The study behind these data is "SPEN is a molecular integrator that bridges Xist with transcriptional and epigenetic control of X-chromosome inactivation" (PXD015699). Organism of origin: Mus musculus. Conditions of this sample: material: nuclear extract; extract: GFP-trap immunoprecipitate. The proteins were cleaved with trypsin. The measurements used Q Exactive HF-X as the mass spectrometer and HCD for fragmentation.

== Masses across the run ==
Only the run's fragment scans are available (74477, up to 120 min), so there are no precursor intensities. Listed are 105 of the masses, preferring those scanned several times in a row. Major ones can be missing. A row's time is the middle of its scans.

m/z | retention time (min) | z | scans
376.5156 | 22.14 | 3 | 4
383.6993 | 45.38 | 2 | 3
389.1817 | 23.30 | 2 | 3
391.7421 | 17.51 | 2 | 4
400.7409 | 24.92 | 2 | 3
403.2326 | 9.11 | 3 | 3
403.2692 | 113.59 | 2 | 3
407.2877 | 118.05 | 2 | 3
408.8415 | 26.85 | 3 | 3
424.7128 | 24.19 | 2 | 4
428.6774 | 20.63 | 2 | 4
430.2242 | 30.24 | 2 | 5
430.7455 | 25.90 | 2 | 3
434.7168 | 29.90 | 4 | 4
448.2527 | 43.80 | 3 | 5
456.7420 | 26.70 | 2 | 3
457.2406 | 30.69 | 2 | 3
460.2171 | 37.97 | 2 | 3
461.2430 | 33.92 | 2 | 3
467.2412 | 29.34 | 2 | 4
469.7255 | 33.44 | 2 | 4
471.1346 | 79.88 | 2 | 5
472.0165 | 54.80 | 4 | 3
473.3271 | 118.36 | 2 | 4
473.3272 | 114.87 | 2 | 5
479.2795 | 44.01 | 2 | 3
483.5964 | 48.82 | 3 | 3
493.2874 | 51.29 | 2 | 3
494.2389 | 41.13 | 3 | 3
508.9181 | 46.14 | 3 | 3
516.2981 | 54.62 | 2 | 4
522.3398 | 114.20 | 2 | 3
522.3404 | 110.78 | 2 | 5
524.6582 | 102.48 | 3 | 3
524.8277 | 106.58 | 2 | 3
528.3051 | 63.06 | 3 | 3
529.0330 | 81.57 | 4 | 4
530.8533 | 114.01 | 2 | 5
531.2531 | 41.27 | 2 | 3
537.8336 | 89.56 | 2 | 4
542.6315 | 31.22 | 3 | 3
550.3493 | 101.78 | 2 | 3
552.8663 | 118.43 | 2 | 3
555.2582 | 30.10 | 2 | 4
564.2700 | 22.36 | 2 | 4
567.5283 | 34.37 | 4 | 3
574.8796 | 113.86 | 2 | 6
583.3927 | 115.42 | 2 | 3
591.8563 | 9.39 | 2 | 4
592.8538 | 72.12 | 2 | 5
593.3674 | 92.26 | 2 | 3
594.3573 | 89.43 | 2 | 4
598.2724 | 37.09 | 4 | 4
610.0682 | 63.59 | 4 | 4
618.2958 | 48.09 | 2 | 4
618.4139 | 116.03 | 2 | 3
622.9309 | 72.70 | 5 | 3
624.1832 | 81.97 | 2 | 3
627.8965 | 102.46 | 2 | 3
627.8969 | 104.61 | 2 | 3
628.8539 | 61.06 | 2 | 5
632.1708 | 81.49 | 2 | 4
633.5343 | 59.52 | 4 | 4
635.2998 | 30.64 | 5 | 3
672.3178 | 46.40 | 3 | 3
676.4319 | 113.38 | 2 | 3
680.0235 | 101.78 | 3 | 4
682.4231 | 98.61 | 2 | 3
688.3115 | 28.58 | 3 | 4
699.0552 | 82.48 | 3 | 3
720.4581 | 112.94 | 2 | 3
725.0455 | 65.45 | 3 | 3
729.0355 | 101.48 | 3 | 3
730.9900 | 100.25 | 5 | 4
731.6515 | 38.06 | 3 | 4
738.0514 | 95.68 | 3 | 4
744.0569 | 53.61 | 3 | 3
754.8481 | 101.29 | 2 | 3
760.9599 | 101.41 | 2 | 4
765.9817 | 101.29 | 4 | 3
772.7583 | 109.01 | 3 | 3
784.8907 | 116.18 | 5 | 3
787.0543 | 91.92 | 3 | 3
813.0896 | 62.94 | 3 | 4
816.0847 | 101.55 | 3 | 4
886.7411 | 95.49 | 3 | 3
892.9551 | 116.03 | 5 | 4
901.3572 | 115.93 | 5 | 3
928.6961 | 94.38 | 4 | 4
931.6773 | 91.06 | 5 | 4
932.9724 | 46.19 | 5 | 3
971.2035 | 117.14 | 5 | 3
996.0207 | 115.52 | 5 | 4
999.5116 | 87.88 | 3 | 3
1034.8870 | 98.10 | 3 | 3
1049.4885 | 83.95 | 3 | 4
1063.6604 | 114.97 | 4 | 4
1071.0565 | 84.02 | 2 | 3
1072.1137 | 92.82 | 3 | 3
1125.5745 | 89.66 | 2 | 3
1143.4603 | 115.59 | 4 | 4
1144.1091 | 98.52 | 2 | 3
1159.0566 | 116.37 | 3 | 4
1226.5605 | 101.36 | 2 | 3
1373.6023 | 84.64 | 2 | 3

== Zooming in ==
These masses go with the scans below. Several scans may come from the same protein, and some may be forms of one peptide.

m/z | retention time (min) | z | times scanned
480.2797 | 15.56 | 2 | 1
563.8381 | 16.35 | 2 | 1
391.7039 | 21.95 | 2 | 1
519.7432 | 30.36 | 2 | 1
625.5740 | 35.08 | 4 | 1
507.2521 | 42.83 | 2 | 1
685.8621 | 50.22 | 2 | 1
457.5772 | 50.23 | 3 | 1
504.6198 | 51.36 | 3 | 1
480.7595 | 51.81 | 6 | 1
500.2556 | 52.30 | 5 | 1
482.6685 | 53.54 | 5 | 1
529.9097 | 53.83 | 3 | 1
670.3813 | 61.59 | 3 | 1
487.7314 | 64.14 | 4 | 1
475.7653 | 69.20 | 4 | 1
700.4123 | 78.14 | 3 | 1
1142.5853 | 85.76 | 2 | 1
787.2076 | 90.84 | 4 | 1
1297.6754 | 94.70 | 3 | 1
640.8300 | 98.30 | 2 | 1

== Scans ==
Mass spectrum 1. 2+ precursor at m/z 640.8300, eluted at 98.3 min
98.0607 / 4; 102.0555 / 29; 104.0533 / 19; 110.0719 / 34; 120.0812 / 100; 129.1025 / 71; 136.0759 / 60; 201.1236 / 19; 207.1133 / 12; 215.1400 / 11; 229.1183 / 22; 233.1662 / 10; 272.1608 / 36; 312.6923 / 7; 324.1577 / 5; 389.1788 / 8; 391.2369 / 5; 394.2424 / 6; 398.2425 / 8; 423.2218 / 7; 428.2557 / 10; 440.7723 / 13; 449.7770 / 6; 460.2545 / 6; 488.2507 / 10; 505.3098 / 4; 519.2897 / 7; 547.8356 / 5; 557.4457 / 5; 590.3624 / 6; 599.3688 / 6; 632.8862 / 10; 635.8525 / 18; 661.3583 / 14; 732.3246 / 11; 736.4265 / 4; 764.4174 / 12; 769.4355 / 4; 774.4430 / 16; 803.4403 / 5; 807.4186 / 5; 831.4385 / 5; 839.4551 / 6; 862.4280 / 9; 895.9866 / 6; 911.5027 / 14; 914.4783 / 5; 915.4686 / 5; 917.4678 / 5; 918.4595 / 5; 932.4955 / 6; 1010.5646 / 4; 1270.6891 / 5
Annotation: y(8) 862.4280, b(3) +TGL 272.1608, b(8) 807.4186, y(2)-NH3 229.1183, FPGS internal 389.1788, PGSFV internal 488.2507, immonium E 102.0555, immonium F 120.0812
Suggested sequence: TGLFPGSFVENI
Reliability: 60%
From: E3 ubiquitin-protein ligase SH3RF1 (Sh3rf1, Q69ZI1), if the peptide is right

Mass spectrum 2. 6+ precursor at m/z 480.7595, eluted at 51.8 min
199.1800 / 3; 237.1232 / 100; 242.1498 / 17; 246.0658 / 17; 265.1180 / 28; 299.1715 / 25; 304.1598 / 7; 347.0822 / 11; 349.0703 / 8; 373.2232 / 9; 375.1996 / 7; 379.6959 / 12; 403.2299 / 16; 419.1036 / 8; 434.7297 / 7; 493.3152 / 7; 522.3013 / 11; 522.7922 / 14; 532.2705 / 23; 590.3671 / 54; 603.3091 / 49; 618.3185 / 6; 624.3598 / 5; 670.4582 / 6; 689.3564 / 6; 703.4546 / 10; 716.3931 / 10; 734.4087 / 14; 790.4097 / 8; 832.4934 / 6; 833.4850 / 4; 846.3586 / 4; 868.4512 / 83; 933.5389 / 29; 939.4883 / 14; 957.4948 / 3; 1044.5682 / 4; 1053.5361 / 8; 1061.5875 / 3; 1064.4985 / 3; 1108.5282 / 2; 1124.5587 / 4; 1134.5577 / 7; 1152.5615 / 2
Annotation: y(2) +ER 304.1598, y(3) +A 375.1996, y(5) +KD 618.3185, y(6) +A 689.3564, y(7) +T 790.4097, b(12)^2+ 624.3598, b(14)^2+ +YG 734.4087, a(2) 199.1800
Suggested sequence: LIRDKVAGHSLGYGFVNYVTAKDAER
Reliability: 90%
From: ELAV-like protein 1 (Elavl1, P70372)

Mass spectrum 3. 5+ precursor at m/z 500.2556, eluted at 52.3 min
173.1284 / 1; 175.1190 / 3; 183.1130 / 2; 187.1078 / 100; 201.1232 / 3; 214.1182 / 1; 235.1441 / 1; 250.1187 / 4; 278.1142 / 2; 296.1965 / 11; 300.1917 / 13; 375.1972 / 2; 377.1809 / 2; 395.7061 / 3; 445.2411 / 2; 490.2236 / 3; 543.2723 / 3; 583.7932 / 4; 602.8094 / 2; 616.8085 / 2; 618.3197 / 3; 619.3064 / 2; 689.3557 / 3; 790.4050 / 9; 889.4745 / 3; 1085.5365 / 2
Against scan 2, this peptide measures about 382.27 Da lighter. Recurring here: scan 2's y(3), y(5), y(6) and y(7). Moved by the same mass, divided by the ion's charge: that scan's b(14)^2+ to 543.2723 (b(11)^2+ here).
Annotation: y(1) +R 175.1190, y(3) +AE 375.1972, y(4) +D 490.2236, y(5) +K 618.3197, y(6) +A 689.3557, y(7) +T 790.4050, y(7)^2+ 395.7061, y(8) +V 889.4745, y(8)^2+ 445.2411, y(10)^2+ +NY 583.7932, b(11) 1085.5365, b(11)^2+ 543.2723, b(12)^2+ +F 616.8085, GYG internal 278.1142, VNY internal 377.1809
Suggested sequence: DKVAGHSLGYGFVNYVTAKDAER
Reliability: 90%
From: ELAV-like protein 1 (Elavl1, P70372)

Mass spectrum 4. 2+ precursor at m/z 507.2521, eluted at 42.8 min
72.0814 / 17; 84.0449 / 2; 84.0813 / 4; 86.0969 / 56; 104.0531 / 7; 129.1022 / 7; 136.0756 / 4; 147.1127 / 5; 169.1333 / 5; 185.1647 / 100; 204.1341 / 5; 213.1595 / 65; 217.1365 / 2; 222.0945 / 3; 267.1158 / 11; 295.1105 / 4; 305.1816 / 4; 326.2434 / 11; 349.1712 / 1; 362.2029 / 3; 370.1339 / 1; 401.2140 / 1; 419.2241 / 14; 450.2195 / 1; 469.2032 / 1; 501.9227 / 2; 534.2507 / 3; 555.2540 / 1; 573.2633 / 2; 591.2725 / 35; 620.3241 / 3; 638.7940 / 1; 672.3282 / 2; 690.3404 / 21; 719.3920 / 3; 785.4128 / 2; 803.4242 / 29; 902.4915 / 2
Annotation: y(1) +K 147.1127, y(3) +SD 349.1712, y(4) +T 450.2195, y(6) +GL 620.3241, y(7) +V 719.3920, b(2) +MY 295.1105, y(1)-H2O 129.1022, a(2) 267.1158, immonium V 72.0814, immonium K-NH3 84.0813, immonium L/I 86.0969, immonium M 104.0531, immonium Y 136.0756
Suggested sequence: MYVGLTSDK
Reliability: 99%
From: DNA topoisomerase 3-alpha (Top3a, O70157)

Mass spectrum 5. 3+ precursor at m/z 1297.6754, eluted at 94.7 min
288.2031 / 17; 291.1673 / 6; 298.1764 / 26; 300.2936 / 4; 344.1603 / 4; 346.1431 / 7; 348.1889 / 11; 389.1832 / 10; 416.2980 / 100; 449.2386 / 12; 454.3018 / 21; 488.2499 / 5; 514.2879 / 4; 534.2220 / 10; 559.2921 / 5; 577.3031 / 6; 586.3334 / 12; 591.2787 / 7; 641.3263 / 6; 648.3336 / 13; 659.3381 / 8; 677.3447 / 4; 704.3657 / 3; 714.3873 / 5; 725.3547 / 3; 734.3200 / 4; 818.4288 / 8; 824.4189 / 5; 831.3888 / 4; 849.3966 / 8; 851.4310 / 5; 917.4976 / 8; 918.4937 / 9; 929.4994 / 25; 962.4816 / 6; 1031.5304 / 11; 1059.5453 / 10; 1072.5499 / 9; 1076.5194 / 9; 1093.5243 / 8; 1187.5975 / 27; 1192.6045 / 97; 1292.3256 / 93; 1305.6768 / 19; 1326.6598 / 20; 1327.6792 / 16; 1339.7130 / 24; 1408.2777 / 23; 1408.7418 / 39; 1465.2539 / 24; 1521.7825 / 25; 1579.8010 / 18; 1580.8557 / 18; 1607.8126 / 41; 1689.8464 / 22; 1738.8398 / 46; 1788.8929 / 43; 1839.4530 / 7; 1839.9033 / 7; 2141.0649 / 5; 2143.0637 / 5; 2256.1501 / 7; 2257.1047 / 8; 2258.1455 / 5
Annotation: y(3) +LRK 416.2980, y(25)^2+ 1339.7130, y(27)^2+ +NH 1465.2539, y(28)^2+ +L 1521.7825, y(30)^2+ +GD 1607.8126, y(33)^3+ +PTY 1192.6045, b(5) 514.2879, b(6) +Y 677.3447, b(8) +GD 849.3966, b(9) +L 962.4816, b(10) +N 1076.5194, b(12) +HL 1326.6598, b(3)-H2O 298.1764, b(6)-H2O 659.3381, b(8)-H2O 831.3888, b(13)-H2O^2+ 704.3657, b(30)-NH3^2+ 1579.8010
Suggested sequence: LTTPTYGDLNHLVSATM(ox)SGVTTSLRFPGQLNADLRK
Reliability: 60%
From: Tubulin beta-6 chain (Tubb6, Q922F4), if the peptide is right

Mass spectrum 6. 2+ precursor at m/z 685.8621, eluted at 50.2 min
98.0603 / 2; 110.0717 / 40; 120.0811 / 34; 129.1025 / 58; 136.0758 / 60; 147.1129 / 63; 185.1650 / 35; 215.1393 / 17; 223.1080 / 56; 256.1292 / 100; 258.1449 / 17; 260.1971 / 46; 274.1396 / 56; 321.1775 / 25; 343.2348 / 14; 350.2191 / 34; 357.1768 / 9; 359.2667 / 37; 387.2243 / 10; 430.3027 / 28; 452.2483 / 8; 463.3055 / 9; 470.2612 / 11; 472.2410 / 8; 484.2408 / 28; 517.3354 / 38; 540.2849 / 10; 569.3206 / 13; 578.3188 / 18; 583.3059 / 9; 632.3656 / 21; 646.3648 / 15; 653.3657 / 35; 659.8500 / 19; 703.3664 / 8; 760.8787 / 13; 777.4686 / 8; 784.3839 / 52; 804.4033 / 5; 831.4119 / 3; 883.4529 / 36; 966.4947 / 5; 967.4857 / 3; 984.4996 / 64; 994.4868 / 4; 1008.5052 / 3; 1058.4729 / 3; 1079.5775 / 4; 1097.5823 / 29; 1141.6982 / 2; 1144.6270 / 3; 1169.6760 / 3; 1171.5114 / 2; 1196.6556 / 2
Annotation: y(1) +K 147.1129, y(3) +SS 321.1775, y(4) +Y 484.2408, y(5) +V 583.3059, y(7) +SN 784.3839, y(8) +V 883.4529, y(9) +T 984.4996, y(10) +L 1097.5823, y(11) +V 1196.6556, b(3) +SSV 274.1396, b(4) +L 387.2243, y(1)-H2O 129.1025, y(9)-H2O 966.4947, y(10)-H2O 1079.5775, y(10)-H2O^2+ 540.2849, b(3)-H2O 256.1292, b(5)-H2O 470.2612, LT internal 215.1393, immonium Y 136.0758
Suggested sequence: SSVLTVSNVYSSK
Reliability: 99%
From: Zinc finger protein 638 (Znf638, Q61464)

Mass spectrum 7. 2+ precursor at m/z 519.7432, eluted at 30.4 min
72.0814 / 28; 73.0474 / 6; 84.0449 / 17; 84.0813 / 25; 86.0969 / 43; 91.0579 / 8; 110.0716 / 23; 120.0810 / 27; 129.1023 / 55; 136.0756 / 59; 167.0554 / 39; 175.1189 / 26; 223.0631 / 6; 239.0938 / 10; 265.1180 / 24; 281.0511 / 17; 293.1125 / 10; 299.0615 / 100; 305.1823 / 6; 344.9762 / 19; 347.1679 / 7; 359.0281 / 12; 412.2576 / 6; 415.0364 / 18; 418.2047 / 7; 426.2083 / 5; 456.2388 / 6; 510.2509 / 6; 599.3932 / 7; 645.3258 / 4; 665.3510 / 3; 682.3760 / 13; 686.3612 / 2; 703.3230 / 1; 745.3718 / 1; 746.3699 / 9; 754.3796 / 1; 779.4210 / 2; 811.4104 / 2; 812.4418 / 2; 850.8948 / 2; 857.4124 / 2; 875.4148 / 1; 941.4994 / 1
Annotation: y(5) 645.3258, y(6) +T 746.3699, y(7) +E 875.4148, b(2) +YE 293.1125, y(6)-CH4SO 682.3760, y(7)-H2O 857.4124, a(2) 265.1180, immonium E-H2O 84.0449, immonium L/I 86.0969, immonium Y 136.0756
Suggested sequence: YETELAM(ox)R(+10)
Reliability: 30%

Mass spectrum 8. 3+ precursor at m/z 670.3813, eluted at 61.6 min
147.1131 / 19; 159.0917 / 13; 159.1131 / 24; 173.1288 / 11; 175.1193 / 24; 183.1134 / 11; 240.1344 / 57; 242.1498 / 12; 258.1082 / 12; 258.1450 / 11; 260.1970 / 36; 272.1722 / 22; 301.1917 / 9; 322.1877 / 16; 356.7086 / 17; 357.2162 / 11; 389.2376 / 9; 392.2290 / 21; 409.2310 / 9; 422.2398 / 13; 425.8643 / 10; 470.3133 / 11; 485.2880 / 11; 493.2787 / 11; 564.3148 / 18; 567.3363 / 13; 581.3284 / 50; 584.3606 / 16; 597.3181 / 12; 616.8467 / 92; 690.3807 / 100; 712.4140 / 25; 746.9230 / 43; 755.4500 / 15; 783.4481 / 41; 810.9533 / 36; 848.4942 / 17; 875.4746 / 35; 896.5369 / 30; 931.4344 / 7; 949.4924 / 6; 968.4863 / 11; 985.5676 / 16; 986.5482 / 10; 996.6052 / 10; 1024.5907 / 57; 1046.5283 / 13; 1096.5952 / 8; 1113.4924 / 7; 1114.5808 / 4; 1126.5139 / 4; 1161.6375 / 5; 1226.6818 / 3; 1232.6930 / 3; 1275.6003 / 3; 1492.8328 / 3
Annotation: y(2) +KI 260.1970, y(3) +E 389.2376, y(7) 848.4942, y(8)^2+ +H 493.2787, y(10) +LQ 1226.6818, b(4) 470.3133, b(5) +N 584.3606, b(6) +Q 712.4140, b(6)^2+ 356.7086, b(7) +A 783.4481, b(7)^2+ 392.2290, b(8) +L 896.5369, b(9) +Q 1024.5907, b(10) +H 1161.6375, b(10)^2+ 581.3284, b(11) +A 1232.6930, b(11)^2+ 616.8467, b(12)^2+ +F 690.3807, b(13) +I 1492.8328, b(13)^2+ 746.9230, b(14)^2+ +Q 810.9533, b(15)^2+ +E 875.4746, y(9)-NH3 1096.5952, a(7) 755.4500, EK-H2O internal 240.1344, LQ internal 242.1498, QE internal 258.1082, EK internal 258.1450
Suggested sequence: RISINQALQHAFIQEKI
Reliability: 99%
From: Serine/threonine-protein kinase PRP4 homolog (Prp4k, Q61136)

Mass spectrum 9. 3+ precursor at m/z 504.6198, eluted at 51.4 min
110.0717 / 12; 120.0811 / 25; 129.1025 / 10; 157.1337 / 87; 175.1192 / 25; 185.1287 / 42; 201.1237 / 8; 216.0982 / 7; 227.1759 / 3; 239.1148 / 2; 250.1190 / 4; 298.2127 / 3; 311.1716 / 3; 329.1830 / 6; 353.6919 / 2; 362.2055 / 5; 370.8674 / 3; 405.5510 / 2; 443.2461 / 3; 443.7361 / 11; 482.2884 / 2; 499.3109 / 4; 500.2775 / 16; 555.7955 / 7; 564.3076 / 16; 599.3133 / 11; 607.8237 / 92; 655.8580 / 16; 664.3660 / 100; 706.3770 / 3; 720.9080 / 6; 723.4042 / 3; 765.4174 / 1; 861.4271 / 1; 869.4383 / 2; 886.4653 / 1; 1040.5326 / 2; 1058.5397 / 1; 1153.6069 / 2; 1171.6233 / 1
Annotation: y(1) +R 175.1192, y(4) +PAR 499.3109, y(6) +HS 723.4042, y(6)^2+ 362.2055, y(7) +Y 886.4653, y(7)^2+ 443.7361, y(8)^2+ +L 500.2775, y(9)^2+ +Q 564.3076, y(10)^2+ +S 607.8237, y(10)^3+ 405.5510, y(11)^2+ +L 664.3660, y(11)^3+ 443.2461, y(12)^2+ +L 720.9080, b(2) +AL 185.1287, b(3) +L 298.2127, b(10)^2+ 555.7955, y(4)-NH3 482.2884, y(6)-NH3 706.3770, y(6)-NH3^2+ 353.6919, y(7)-NH3 869.4383, y(10)-NH3^2+ 599.3133, y(11)-NH3^2+ 655.8580, a(2) 157.1337, LS internal 201.1237, SQ internal 216.0982, LL internal 227.1759, LSQ-H2O internal 311.1716, LSQ internal 329.1830, immonium H 110.0717
Suggested sequence: ALLSQLYHSPARR
Reliability: 99%
From: ELAV-like protein 1 (Elavl1, P70372)

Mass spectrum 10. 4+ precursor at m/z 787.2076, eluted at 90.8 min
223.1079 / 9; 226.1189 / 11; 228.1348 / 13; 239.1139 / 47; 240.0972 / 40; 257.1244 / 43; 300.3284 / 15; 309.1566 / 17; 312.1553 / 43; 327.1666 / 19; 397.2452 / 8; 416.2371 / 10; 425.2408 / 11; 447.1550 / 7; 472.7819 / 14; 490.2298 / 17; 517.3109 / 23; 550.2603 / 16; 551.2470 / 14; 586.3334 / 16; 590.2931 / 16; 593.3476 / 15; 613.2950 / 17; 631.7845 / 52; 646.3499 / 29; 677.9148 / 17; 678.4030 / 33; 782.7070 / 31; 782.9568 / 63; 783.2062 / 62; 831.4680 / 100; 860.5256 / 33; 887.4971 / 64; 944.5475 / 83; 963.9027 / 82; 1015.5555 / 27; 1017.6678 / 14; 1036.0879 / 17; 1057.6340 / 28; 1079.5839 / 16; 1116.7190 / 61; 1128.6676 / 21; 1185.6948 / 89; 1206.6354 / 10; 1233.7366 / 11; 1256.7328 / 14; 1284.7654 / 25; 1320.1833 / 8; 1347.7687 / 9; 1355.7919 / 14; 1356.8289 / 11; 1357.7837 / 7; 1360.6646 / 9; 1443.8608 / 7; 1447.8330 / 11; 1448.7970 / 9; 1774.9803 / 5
Annotation: y(5) 517.3109, y(6) +E 646.3499, y(8) +GK 831.4680, y(8)^2+ 416.2371, y(9) +I 944.5475, y(9)^2+ 472.7819, y(10) +I 1057.6340, y(11) +A 1128.6676, y(12) +G 1185.6948, y(12)^2+ 593.3476, y(13) +V 1284.7654, y(14) +Y 1447.8330, y(17)^2+ +PTQ 887.4971, y(27)^3+ 963.9027, b(2) +QQ 257.1244, b(2)-H2O 239.1139, b(2)-NH3 240.0972, b(5)-H2O 550.2603, b(5)-NH3 551.2470, b(11)-NH3 1256.7328, b(12)-NH3 1355.7919, b(12)-H2O^2+ 677.9148, b(12)-NH3^2+ 678.4030, b(19)-H2O^2+ 1036.0879, precursor-H2O^4+ 782.7070, precursor-NH3^4+ 782.9568, QP internal 226.1189, VGA internal 228.1348, PTQ-H2O internal 309.1566, PVD internal 312.1553, PTQ internal 327.1666, PVDI internal 425.2408, PTQY internal 490.2298, precursor-NH3^4+ 13C 783.2062
Suggested sequence: QQPVDIPLRLLVPTQYVGAIIGKEGATIR
Reliability: 90%
From: Insulin-like growth factor 2 mRNA-binding protein 1 (Igf2bp1, O88477)

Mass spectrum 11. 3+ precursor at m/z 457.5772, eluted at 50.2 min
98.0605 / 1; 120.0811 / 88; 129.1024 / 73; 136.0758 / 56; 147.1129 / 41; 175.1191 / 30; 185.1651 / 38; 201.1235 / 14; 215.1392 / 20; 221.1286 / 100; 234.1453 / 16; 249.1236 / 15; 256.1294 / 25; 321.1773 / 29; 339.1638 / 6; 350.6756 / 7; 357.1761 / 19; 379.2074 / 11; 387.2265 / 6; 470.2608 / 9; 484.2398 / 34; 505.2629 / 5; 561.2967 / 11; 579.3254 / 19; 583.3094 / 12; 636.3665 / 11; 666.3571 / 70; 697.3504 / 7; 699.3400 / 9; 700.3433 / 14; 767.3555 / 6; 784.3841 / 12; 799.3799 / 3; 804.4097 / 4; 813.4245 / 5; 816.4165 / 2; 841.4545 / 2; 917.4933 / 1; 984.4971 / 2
The same neutral mass as scan 6, in a different charge state and at about the same time. Recurring here: scan 6's b(4), y(1), y(3), y(4), y(5), y(7) and y(9).
Annotation: y(1) +K 147.1129, y(2) +S 234.1453, y(3) +S 321.1773, y(4) +Y 484.2398, y(5) +V 583.3094, y(6) +N 697.3504, y(7) +S 784.3841, y(9) +TV 984.4971, b(4) 387.2265, y(1)-H2O 129.1024, y(7)-NH3 767.3555, b(3)-H2O 256.1294, b(5)-H2O 470.2608, immonium Y 136.0758
Suggested sequence: SSVLTVSNVYSSK
Reliability: 99%
From: Zinc finger protein 638 (Znf638, Q61464)
Probably mixed in: TFSTVFGR/2 at m/z 457.74, with y(1) 175.1191, b(2) 249.1236, y(3) 379.2074, y(5) 579.3254, y(6) 666.3571, y(7) 813.4245

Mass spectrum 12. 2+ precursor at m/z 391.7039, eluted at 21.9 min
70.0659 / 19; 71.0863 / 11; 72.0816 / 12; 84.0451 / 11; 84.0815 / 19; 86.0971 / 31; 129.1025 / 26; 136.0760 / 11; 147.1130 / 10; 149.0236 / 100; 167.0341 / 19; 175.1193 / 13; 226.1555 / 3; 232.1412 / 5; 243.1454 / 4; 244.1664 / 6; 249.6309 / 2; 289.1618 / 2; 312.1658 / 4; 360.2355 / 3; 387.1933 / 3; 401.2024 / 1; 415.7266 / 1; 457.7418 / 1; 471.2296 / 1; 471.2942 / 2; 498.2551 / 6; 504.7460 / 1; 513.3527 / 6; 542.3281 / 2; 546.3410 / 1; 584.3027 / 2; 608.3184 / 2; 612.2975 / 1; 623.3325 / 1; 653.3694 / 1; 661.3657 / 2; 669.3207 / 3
Annotation: y(3) +TDR(+10) 401.2024, y(4) +P 498.2551, y(4)^2+ 249.6309, y(5) +N 612.2975, y(6) +G 669.3207, immonium P 70.0659, immonium L/I 86.0971
Suggested sequence: LGNPTDR(+10)
Reliability: 65%
From: Vesicle-associated membrane protein-associated protein B (Vapb, Q9QY76), if the peptide is right

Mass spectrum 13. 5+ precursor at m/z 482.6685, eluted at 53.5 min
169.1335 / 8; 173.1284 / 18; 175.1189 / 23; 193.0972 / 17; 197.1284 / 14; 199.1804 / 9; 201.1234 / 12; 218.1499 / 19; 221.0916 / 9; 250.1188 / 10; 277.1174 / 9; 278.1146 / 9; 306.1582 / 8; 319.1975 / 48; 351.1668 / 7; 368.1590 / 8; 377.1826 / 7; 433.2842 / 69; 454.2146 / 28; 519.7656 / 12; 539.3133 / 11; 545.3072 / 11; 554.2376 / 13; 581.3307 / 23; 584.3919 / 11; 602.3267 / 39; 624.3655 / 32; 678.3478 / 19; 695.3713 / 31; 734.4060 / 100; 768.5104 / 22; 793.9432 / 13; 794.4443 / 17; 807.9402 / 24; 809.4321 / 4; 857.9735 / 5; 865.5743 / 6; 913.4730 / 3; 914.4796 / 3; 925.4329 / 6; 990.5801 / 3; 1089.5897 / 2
Annotation: y(2) +AK 218.1499, y(3) +T 319.1975, y(5) +YV 581.3307, y(6) +N 695.3713, y(7) +V 794.4443, b(9) 990.5801, b(10)^2+ +S 539.3133, b(12)^2+ +LG 624.3655, b(14)^2+ +YG 734.4060, b(15)^2+ +F 807.9402, y(2)-NH3 201.1234, y(6)-NH3 678.3478, a(2) 199.1804, GY-CO internal 193.0972, GY internal 221.0916, NY-CO internal 250.1188, NY internal 278.1146, YGF internal 368.1590, VNY internal 377.1826
Suggested sequence: LIRDKVAGHSLGYGFVNYVTAK at M+1
Reliability: 90%
From: ELAV-like protein 1 (Elavl1, P70372)

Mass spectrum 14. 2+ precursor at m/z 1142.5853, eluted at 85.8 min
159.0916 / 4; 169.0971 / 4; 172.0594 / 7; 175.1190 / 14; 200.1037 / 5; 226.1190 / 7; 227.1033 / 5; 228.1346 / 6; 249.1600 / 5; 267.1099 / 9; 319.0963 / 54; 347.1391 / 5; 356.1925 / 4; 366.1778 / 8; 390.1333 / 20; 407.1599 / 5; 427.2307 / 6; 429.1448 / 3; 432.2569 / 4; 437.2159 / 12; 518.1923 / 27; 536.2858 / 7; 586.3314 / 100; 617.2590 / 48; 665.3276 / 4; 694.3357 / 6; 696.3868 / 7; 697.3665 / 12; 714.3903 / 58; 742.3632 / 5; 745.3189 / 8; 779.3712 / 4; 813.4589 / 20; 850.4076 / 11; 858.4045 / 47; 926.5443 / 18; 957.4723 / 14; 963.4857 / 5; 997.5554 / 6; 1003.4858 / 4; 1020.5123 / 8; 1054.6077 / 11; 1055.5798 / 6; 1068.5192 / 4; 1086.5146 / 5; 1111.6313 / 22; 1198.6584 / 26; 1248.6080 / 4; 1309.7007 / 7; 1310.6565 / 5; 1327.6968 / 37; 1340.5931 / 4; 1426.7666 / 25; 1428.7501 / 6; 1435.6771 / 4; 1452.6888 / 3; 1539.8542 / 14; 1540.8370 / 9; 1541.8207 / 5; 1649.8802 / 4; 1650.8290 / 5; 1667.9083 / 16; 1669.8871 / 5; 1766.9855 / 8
Annotation: y(1) +R 175.1190, y(7) 957.4723, y(8) +E 1086.5146, y(11)^2+ +RKG 714.3903, y(12) +L 1540.8370, y(13) +E 1669.8871, b(10) 1198.6584, b(11) +E 1327.6968, y(8)-H2O 1068.5192, b(11)-H2O 1309.7007, b(11)-NH3 1310.6565
Suggested sequence: KEDELELRKGEM(ox)FLVFER
Reliability: 35%
From: E3 ubiquitin-protein ligase SH3RF1 (Sh3rf1, Q69ZI1), if the peptide is right

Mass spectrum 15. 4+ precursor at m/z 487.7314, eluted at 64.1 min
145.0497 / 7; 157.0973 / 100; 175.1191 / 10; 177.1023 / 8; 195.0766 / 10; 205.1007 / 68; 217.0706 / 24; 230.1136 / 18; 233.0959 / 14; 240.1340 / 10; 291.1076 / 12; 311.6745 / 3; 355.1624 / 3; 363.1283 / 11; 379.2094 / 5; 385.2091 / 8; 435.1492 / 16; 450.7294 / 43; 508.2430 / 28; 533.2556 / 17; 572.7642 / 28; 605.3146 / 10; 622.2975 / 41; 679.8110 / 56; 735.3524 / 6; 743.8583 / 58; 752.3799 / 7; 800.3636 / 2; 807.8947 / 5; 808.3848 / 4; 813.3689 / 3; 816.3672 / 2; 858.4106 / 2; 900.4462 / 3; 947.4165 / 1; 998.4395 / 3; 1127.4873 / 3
Annotation: y(1) +R 175.1191, y(3) +FG 379.2094, y(5)^2+ +SR 311.6745, y(6)^2+ +F 385.2091, y(7) +M 900.4462, y(7)^2+ 450.7294, y(8)^2+ +D 508.2430, y(9)^2+ +E 572.7642, y(10)^2+ +V 622.2975, y(11)^2+ +D 679.8110, y(12)^2+ +K 743.8583, y(13)^2+ +Q 807.8947, y(14)^2+ +T 858.4106, b(2) +TM 233.0959, y(5)-NH3 605.3146, y(6)-NH3 752.3799, y(9)-NH3 1127.4873, y(12)-NH3^2+ 735.3524, a(2) 205.1007, TQ internal 230.1136
Suggested sequence: TMTQKDVEDMFSRFGR
Reliability: 99%
From: ELAV-like protein 1 (Elavl1, P70372)

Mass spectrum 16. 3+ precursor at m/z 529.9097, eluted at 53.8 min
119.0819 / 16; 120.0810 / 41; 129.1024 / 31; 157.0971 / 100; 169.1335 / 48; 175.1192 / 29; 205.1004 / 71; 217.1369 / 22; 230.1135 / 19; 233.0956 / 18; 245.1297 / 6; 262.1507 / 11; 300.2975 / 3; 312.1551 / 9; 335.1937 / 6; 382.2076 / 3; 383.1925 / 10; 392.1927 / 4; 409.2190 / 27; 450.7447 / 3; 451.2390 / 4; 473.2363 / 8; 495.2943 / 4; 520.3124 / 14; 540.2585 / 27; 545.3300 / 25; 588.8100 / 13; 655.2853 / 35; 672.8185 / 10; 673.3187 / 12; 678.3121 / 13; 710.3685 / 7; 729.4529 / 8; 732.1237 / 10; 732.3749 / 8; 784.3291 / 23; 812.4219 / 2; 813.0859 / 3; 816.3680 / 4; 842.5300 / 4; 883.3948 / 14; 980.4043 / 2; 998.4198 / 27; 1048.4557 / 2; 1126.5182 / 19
Compared with scan 15, this peptide measures about 360.19 Da lighter. Shared peaks include that scan's b(2) and y(1). Shifted by that mass, divided by the ion's charge: scan 15's y(7) to 540.2585 (y(4) here), y(14)^2+ to 678.3121 (y(11)^2+ here).
Annotation: y(1) +R 175.1192, y(2) +S 262.1507, y(3) +F 409.2190, y(4) +M 540.2585, y(5) +D 655.2853, y(6) +E 784.3291, y(7) +V 883.3948, y(8) +D 998.4198, y(9) +K 1126.5182, y(11)^2+ +TQ 678.3121, b(2) +TM 233.0956, b(9) 1048.4557, y(3)-NH3 392.1927, y(8)-H2O 980.4043, a(2) 205.1004, TQ internal 230.1135, TQKD internal 473.2363, immonium F 120.0810
Suggested sequence: TMTQKDVEDMFSR
Reliability: 99%
From: ELAV-like protein 1 (Elavl1, P70372)

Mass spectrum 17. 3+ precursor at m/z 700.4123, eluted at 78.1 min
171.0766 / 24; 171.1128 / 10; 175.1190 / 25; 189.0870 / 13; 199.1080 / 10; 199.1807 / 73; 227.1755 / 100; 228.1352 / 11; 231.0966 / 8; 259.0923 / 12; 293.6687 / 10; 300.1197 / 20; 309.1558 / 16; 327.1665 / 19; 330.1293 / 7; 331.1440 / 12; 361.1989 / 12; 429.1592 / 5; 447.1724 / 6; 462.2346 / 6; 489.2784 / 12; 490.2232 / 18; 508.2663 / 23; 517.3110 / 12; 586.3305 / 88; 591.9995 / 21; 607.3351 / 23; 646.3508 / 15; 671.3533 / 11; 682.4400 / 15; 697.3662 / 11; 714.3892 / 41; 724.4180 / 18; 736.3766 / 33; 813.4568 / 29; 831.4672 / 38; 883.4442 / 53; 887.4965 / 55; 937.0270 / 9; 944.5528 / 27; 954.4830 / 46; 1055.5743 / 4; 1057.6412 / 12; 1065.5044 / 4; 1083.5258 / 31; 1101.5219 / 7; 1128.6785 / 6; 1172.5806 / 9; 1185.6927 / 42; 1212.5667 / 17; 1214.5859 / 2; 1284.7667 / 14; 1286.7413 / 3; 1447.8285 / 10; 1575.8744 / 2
Compared with scan 10, this peptide measures about 1046.59 Da lighter. The peaks in common include that scan's y(8), y(9), y(10), y(11), y(12), y(13), y(14) and y(17)^2+.
Annotation: y(1) +R 175.1190, y(5) 517.3110, y(6) +E 646.3508, y(8) +GK 831.4672, y(9) +I 944.5528, y(10) +I 1057.6412, y(11) +A 1128.6785, y(12) +G 1185.6927, y(13) +V 1284.7667, y(14) +Y 1447.8285, y(14)^2+ 724.4180, y(15) +Q 1575.8744, y(17)^2+ +PT 887.4965, y(17)^3+ 591.9995, y(18)^2+ +V 937.0270, b(2) +LL 227.1755, y(8)-H2O 813.4568, a(2) 199.1807, IG internal 171.1128, PT internal 199.1080, VGA internal 228.1352, PTQ-H2O internal 309.1558, PTQ internal 327.1665
Suggested sequence: LLVPTQYVGAIIGKEGATIR
Reliability: 99%
From: Insulin-like growth factor 2 mRNA-binding protein 1 (Igf2bp1, O88477)
Probably mixed in: STEEAFEVFWR/2 at m/z 700.83, with b(2) 189.0870, y(2) 361.1989, b(4) 447.1724, y(3) 508.2663, y(4) 607.3351, y(5) 736.3766, y(6) 883.4442, y(7) 954.4830, y(8) 1083.5258, y(9) 1212.5667

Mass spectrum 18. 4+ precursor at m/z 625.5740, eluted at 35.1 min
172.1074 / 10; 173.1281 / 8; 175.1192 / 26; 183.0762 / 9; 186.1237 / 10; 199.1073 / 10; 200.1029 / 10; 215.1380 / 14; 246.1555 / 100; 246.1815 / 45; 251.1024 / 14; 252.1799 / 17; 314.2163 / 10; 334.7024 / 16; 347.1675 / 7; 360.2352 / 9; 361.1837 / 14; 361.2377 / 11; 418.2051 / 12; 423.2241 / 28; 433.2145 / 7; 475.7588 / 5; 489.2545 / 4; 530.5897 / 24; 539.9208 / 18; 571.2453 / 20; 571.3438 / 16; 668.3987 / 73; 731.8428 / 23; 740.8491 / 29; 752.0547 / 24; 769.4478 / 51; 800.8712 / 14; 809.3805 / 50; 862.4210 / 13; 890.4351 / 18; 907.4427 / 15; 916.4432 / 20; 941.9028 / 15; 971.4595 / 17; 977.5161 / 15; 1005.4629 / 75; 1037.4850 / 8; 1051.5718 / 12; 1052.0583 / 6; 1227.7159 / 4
Annotation: y(2) +VK 246.1815, y(5) +PVE 571.3438, y(6) +P 668.3987, y(6)^2+ 334.7024, y(7) +T 769.4478, b(2) +KG 186.1237, b(3) +K 314.2163, b(13)^2+ 740.8491, b(14)^2+ +H 809.3805, b(14)^3+ 539.9208, b(16)^2+ +IT 916.4432, b(13)-H2O^2+ 731.8428, b(14)-NH3^2+ 800.8712, b(16)-H2O^2+ 907.4427, TP internal 199.1073, IT internal 215.1380, PPVE internal 423.2241
Suggested sequence: KGKPHGSRWDDESHITPPVEVK
Reliability: 90%
From: Zinc finger protein 638 (Znf638, Q61464)

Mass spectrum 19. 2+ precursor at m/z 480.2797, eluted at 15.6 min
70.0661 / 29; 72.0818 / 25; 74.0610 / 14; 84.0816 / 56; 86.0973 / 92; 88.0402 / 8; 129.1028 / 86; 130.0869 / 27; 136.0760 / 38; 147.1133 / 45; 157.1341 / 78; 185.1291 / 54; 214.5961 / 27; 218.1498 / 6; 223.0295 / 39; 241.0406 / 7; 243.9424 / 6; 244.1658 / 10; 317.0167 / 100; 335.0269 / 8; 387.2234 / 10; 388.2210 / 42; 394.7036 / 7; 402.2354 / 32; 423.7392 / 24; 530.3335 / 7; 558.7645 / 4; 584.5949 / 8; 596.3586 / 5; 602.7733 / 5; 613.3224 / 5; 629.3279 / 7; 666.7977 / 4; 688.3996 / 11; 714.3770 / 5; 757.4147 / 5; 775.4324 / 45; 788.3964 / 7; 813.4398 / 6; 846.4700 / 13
Annotation: y(1) +K 147.1133, y(2) +A 218.1498, y(4) +PS 402.2354, y(5) +K 530.3335, y(7) +GT 688.3996, y(8) +S 775.4324, y(8)^2+ 388.2210, y(9) +A 846.4700, y(9)^2+ 423.7392, b(2) +LA 185.1291, y(1)-H2O 129.1028, y(1)-NH3 130.0869, y(8)-H2O 757.4147, a(2) 157.1341, a(3) 244.1658, immonium P 70.0661, immonium T 74.0610, immonium K-NH3 84.0816, immonium L/I 86.0973
Suggested sequence: LASGTKPSAK
Reliability: 99%
From: Zinc finger protein 638 (Znf638, Q61464)

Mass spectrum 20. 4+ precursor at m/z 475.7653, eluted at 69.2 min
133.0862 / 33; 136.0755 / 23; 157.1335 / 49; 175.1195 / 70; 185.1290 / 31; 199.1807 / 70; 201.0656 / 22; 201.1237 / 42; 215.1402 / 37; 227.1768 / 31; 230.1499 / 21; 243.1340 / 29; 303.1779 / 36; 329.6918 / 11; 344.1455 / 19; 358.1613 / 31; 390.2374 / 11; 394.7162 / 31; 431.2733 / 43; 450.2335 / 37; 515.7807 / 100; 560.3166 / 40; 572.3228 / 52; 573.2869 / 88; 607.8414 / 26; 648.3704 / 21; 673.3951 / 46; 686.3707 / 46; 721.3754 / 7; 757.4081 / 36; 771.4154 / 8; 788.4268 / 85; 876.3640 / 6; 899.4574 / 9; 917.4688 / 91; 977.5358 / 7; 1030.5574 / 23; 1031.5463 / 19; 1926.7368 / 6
Annotation: y(1) +R 175.1195, y(2) +Q 303.1779, y(3) +K 431.2733, y(4) +E 560.3166, y(5) +L 673.3951, y(6) +D 788.4268, y(6)^2+ 394.7162, y(7) +E 917.4688, y(8) +L 1030.5574, y(8)^2+ 515.7807, y(9)^2+ +L 572.3228, y(10)^2+ +A 607.8414, b(2) +TK 230.1499, b(5) +LDD 573.2869, b(6) +L 686.3707, b(7) +A 757.4081, y(7)-H2O 899.4574, y(7)-H2O^2+ 450.2335, LA-CO internal 157.1335, LA internal 185.1290, LL-CO internal 199.1807, LE-CO internal 215.1402, LL internal 227.1768, LE internal 243.1340, LDD internal 344.1455, LED internal 358.1613
Suggested sequence: TKLDDLALLEDLEKQR
Reliability: 99%
From: Serine/threonine-protein kinase PRP4 homolog (Prp4k, Q61136)

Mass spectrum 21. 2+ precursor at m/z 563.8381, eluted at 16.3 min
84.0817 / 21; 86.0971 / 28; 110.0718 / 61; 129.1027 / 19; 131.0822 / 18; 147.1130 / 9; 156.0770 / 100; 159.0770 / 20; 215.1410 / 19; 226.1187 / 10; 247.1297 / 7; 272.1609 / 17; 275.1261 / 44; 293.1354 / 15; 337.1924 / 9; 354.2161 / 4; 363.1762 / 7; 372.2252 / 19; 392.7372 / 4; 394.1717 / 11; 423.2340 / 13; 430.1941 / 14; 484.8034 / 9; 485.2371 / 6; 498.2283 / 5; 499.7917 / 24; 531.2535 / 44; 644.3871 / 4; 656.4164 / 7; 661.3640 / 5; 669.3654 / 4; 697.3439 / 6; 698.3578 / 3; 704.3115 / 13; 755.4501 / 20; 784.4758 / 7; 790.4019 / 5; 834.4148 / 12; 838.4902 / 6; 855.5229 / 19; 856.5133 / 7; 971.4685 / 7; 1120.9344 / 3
Annotation: y(1) +K 147.1130, y(3) +PQ 372.2252, y(5) +RK 656.4164, y(6) +Q 784.4758, y(6)^2+ 392.7372, y(7) +A 855.5229, y(8)^2+ +L 484.8034, b(2) +SA 159.0770, b(3) +L 272.1609, b(7) 755.4501, y(1)-H2O 129.1027, y(3)-H2O 354.2161, y(7)-NH3 838.4902, a(2) 131.0822, immonium K-NH3 84.0817, immonium L/I 86.0971
Suggested sequence: SALAQRKPQK
Reliability: 99%
From: Zinc finger protein 638 (Znf638, Q61464)

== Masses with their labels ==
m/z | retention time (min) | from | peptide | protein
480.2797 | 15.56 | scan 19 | LASGTKPSAK | Znf638
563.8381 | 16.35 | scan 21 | SALAQRKPQK | Znf638
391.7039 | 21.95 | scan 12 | LGNPTDR(+10) (uncertain) | Vapb, if the peptide is right
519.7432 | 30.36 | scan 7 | YETELAM(ox)R(+10) (only a guess) | -
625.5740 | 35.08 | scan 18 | KGKPHGSRWDDESHITPPVEVK | Znf638
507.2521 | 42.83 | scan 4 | MYVGLTSDK | Top3a
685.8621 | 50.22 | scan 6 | SSVLTVSNVYSSK | Znf638
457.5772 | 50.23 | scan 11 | SSVLTVSNVYSSK | Znf638
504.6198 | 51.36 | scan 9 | ALLSQLYHSPARR | Elavl1
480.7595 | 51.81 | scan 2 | LIRDKVAGHSLGYGFVNYVTAKDAER | Elavl1
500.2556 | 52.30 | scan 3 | DKVAGHSLGYGFVNYVTAKDAER | Elavl1
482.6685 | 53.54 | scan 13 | LIRDKVAGHSLGYGFVNYVTAK at M+1 | Elavl1
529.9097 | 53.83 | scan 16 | TMTQKDVEDMFSR | Elavl1
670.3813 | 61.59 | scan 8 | RISINQALQHAFIQEKI | Prp4k
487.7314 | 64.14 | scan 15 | TMTQKDVEDMFSRFGR | Elavl1
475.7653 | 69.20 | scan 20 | TKLDDLALLEDLEKQR | Prp4k
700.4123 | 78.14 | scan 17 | LLVPTQYVGAIIGKEGATIR | Igf2bp1
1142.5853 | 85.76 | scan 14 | KEDELELRKGEM(ox)FLVFER (only a guess) | Sh3rf1, if the peptide is right
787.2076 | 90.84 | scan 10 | QQPVDIPLRLLVPTQYVGAIIGKEGATIR | Igf2bp1
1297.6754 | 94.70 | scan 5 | LTTPTYGDLNHLVSATM(ox)SGVTTSLRFPGQLNADLRK (uncertain) | Tubb6, if the peptide is right
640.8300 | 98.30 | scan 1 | TGLFPGSFVENI (uncertain) | Sh3rf1, if the peptide is right

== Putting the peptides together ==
- Scans 2, 3, 9, 13, 15 and 16: 6 peptides of ELAV-like protein 1 (Elavl1, P70372). These scans cover residues 51-76, 116-131 and 194-206 of its 326 residues.
- Scans 6, 11, 18, 19 and 21: 4 peptides of Zinc finger protein 638 (Znf638, Q61464). These scans cover residues 96-117, 613-622, 659-668 and 1378-1390 of its 1960 residues.
- Scans 8 and 20: 2 peptides of Serine/threonine-protein kinase PRP4 homolog (Prp4k, Q61136). These scans cover residues 99-114 and 991-1007 of its 1007 residues.
- Scans 10 and 17: 2 peptides of Insulin-like growth factor 2 mRNA-binding protein 1 (Igf2bp1, O88477). These scans cover residues 191-219 of its 577 residues.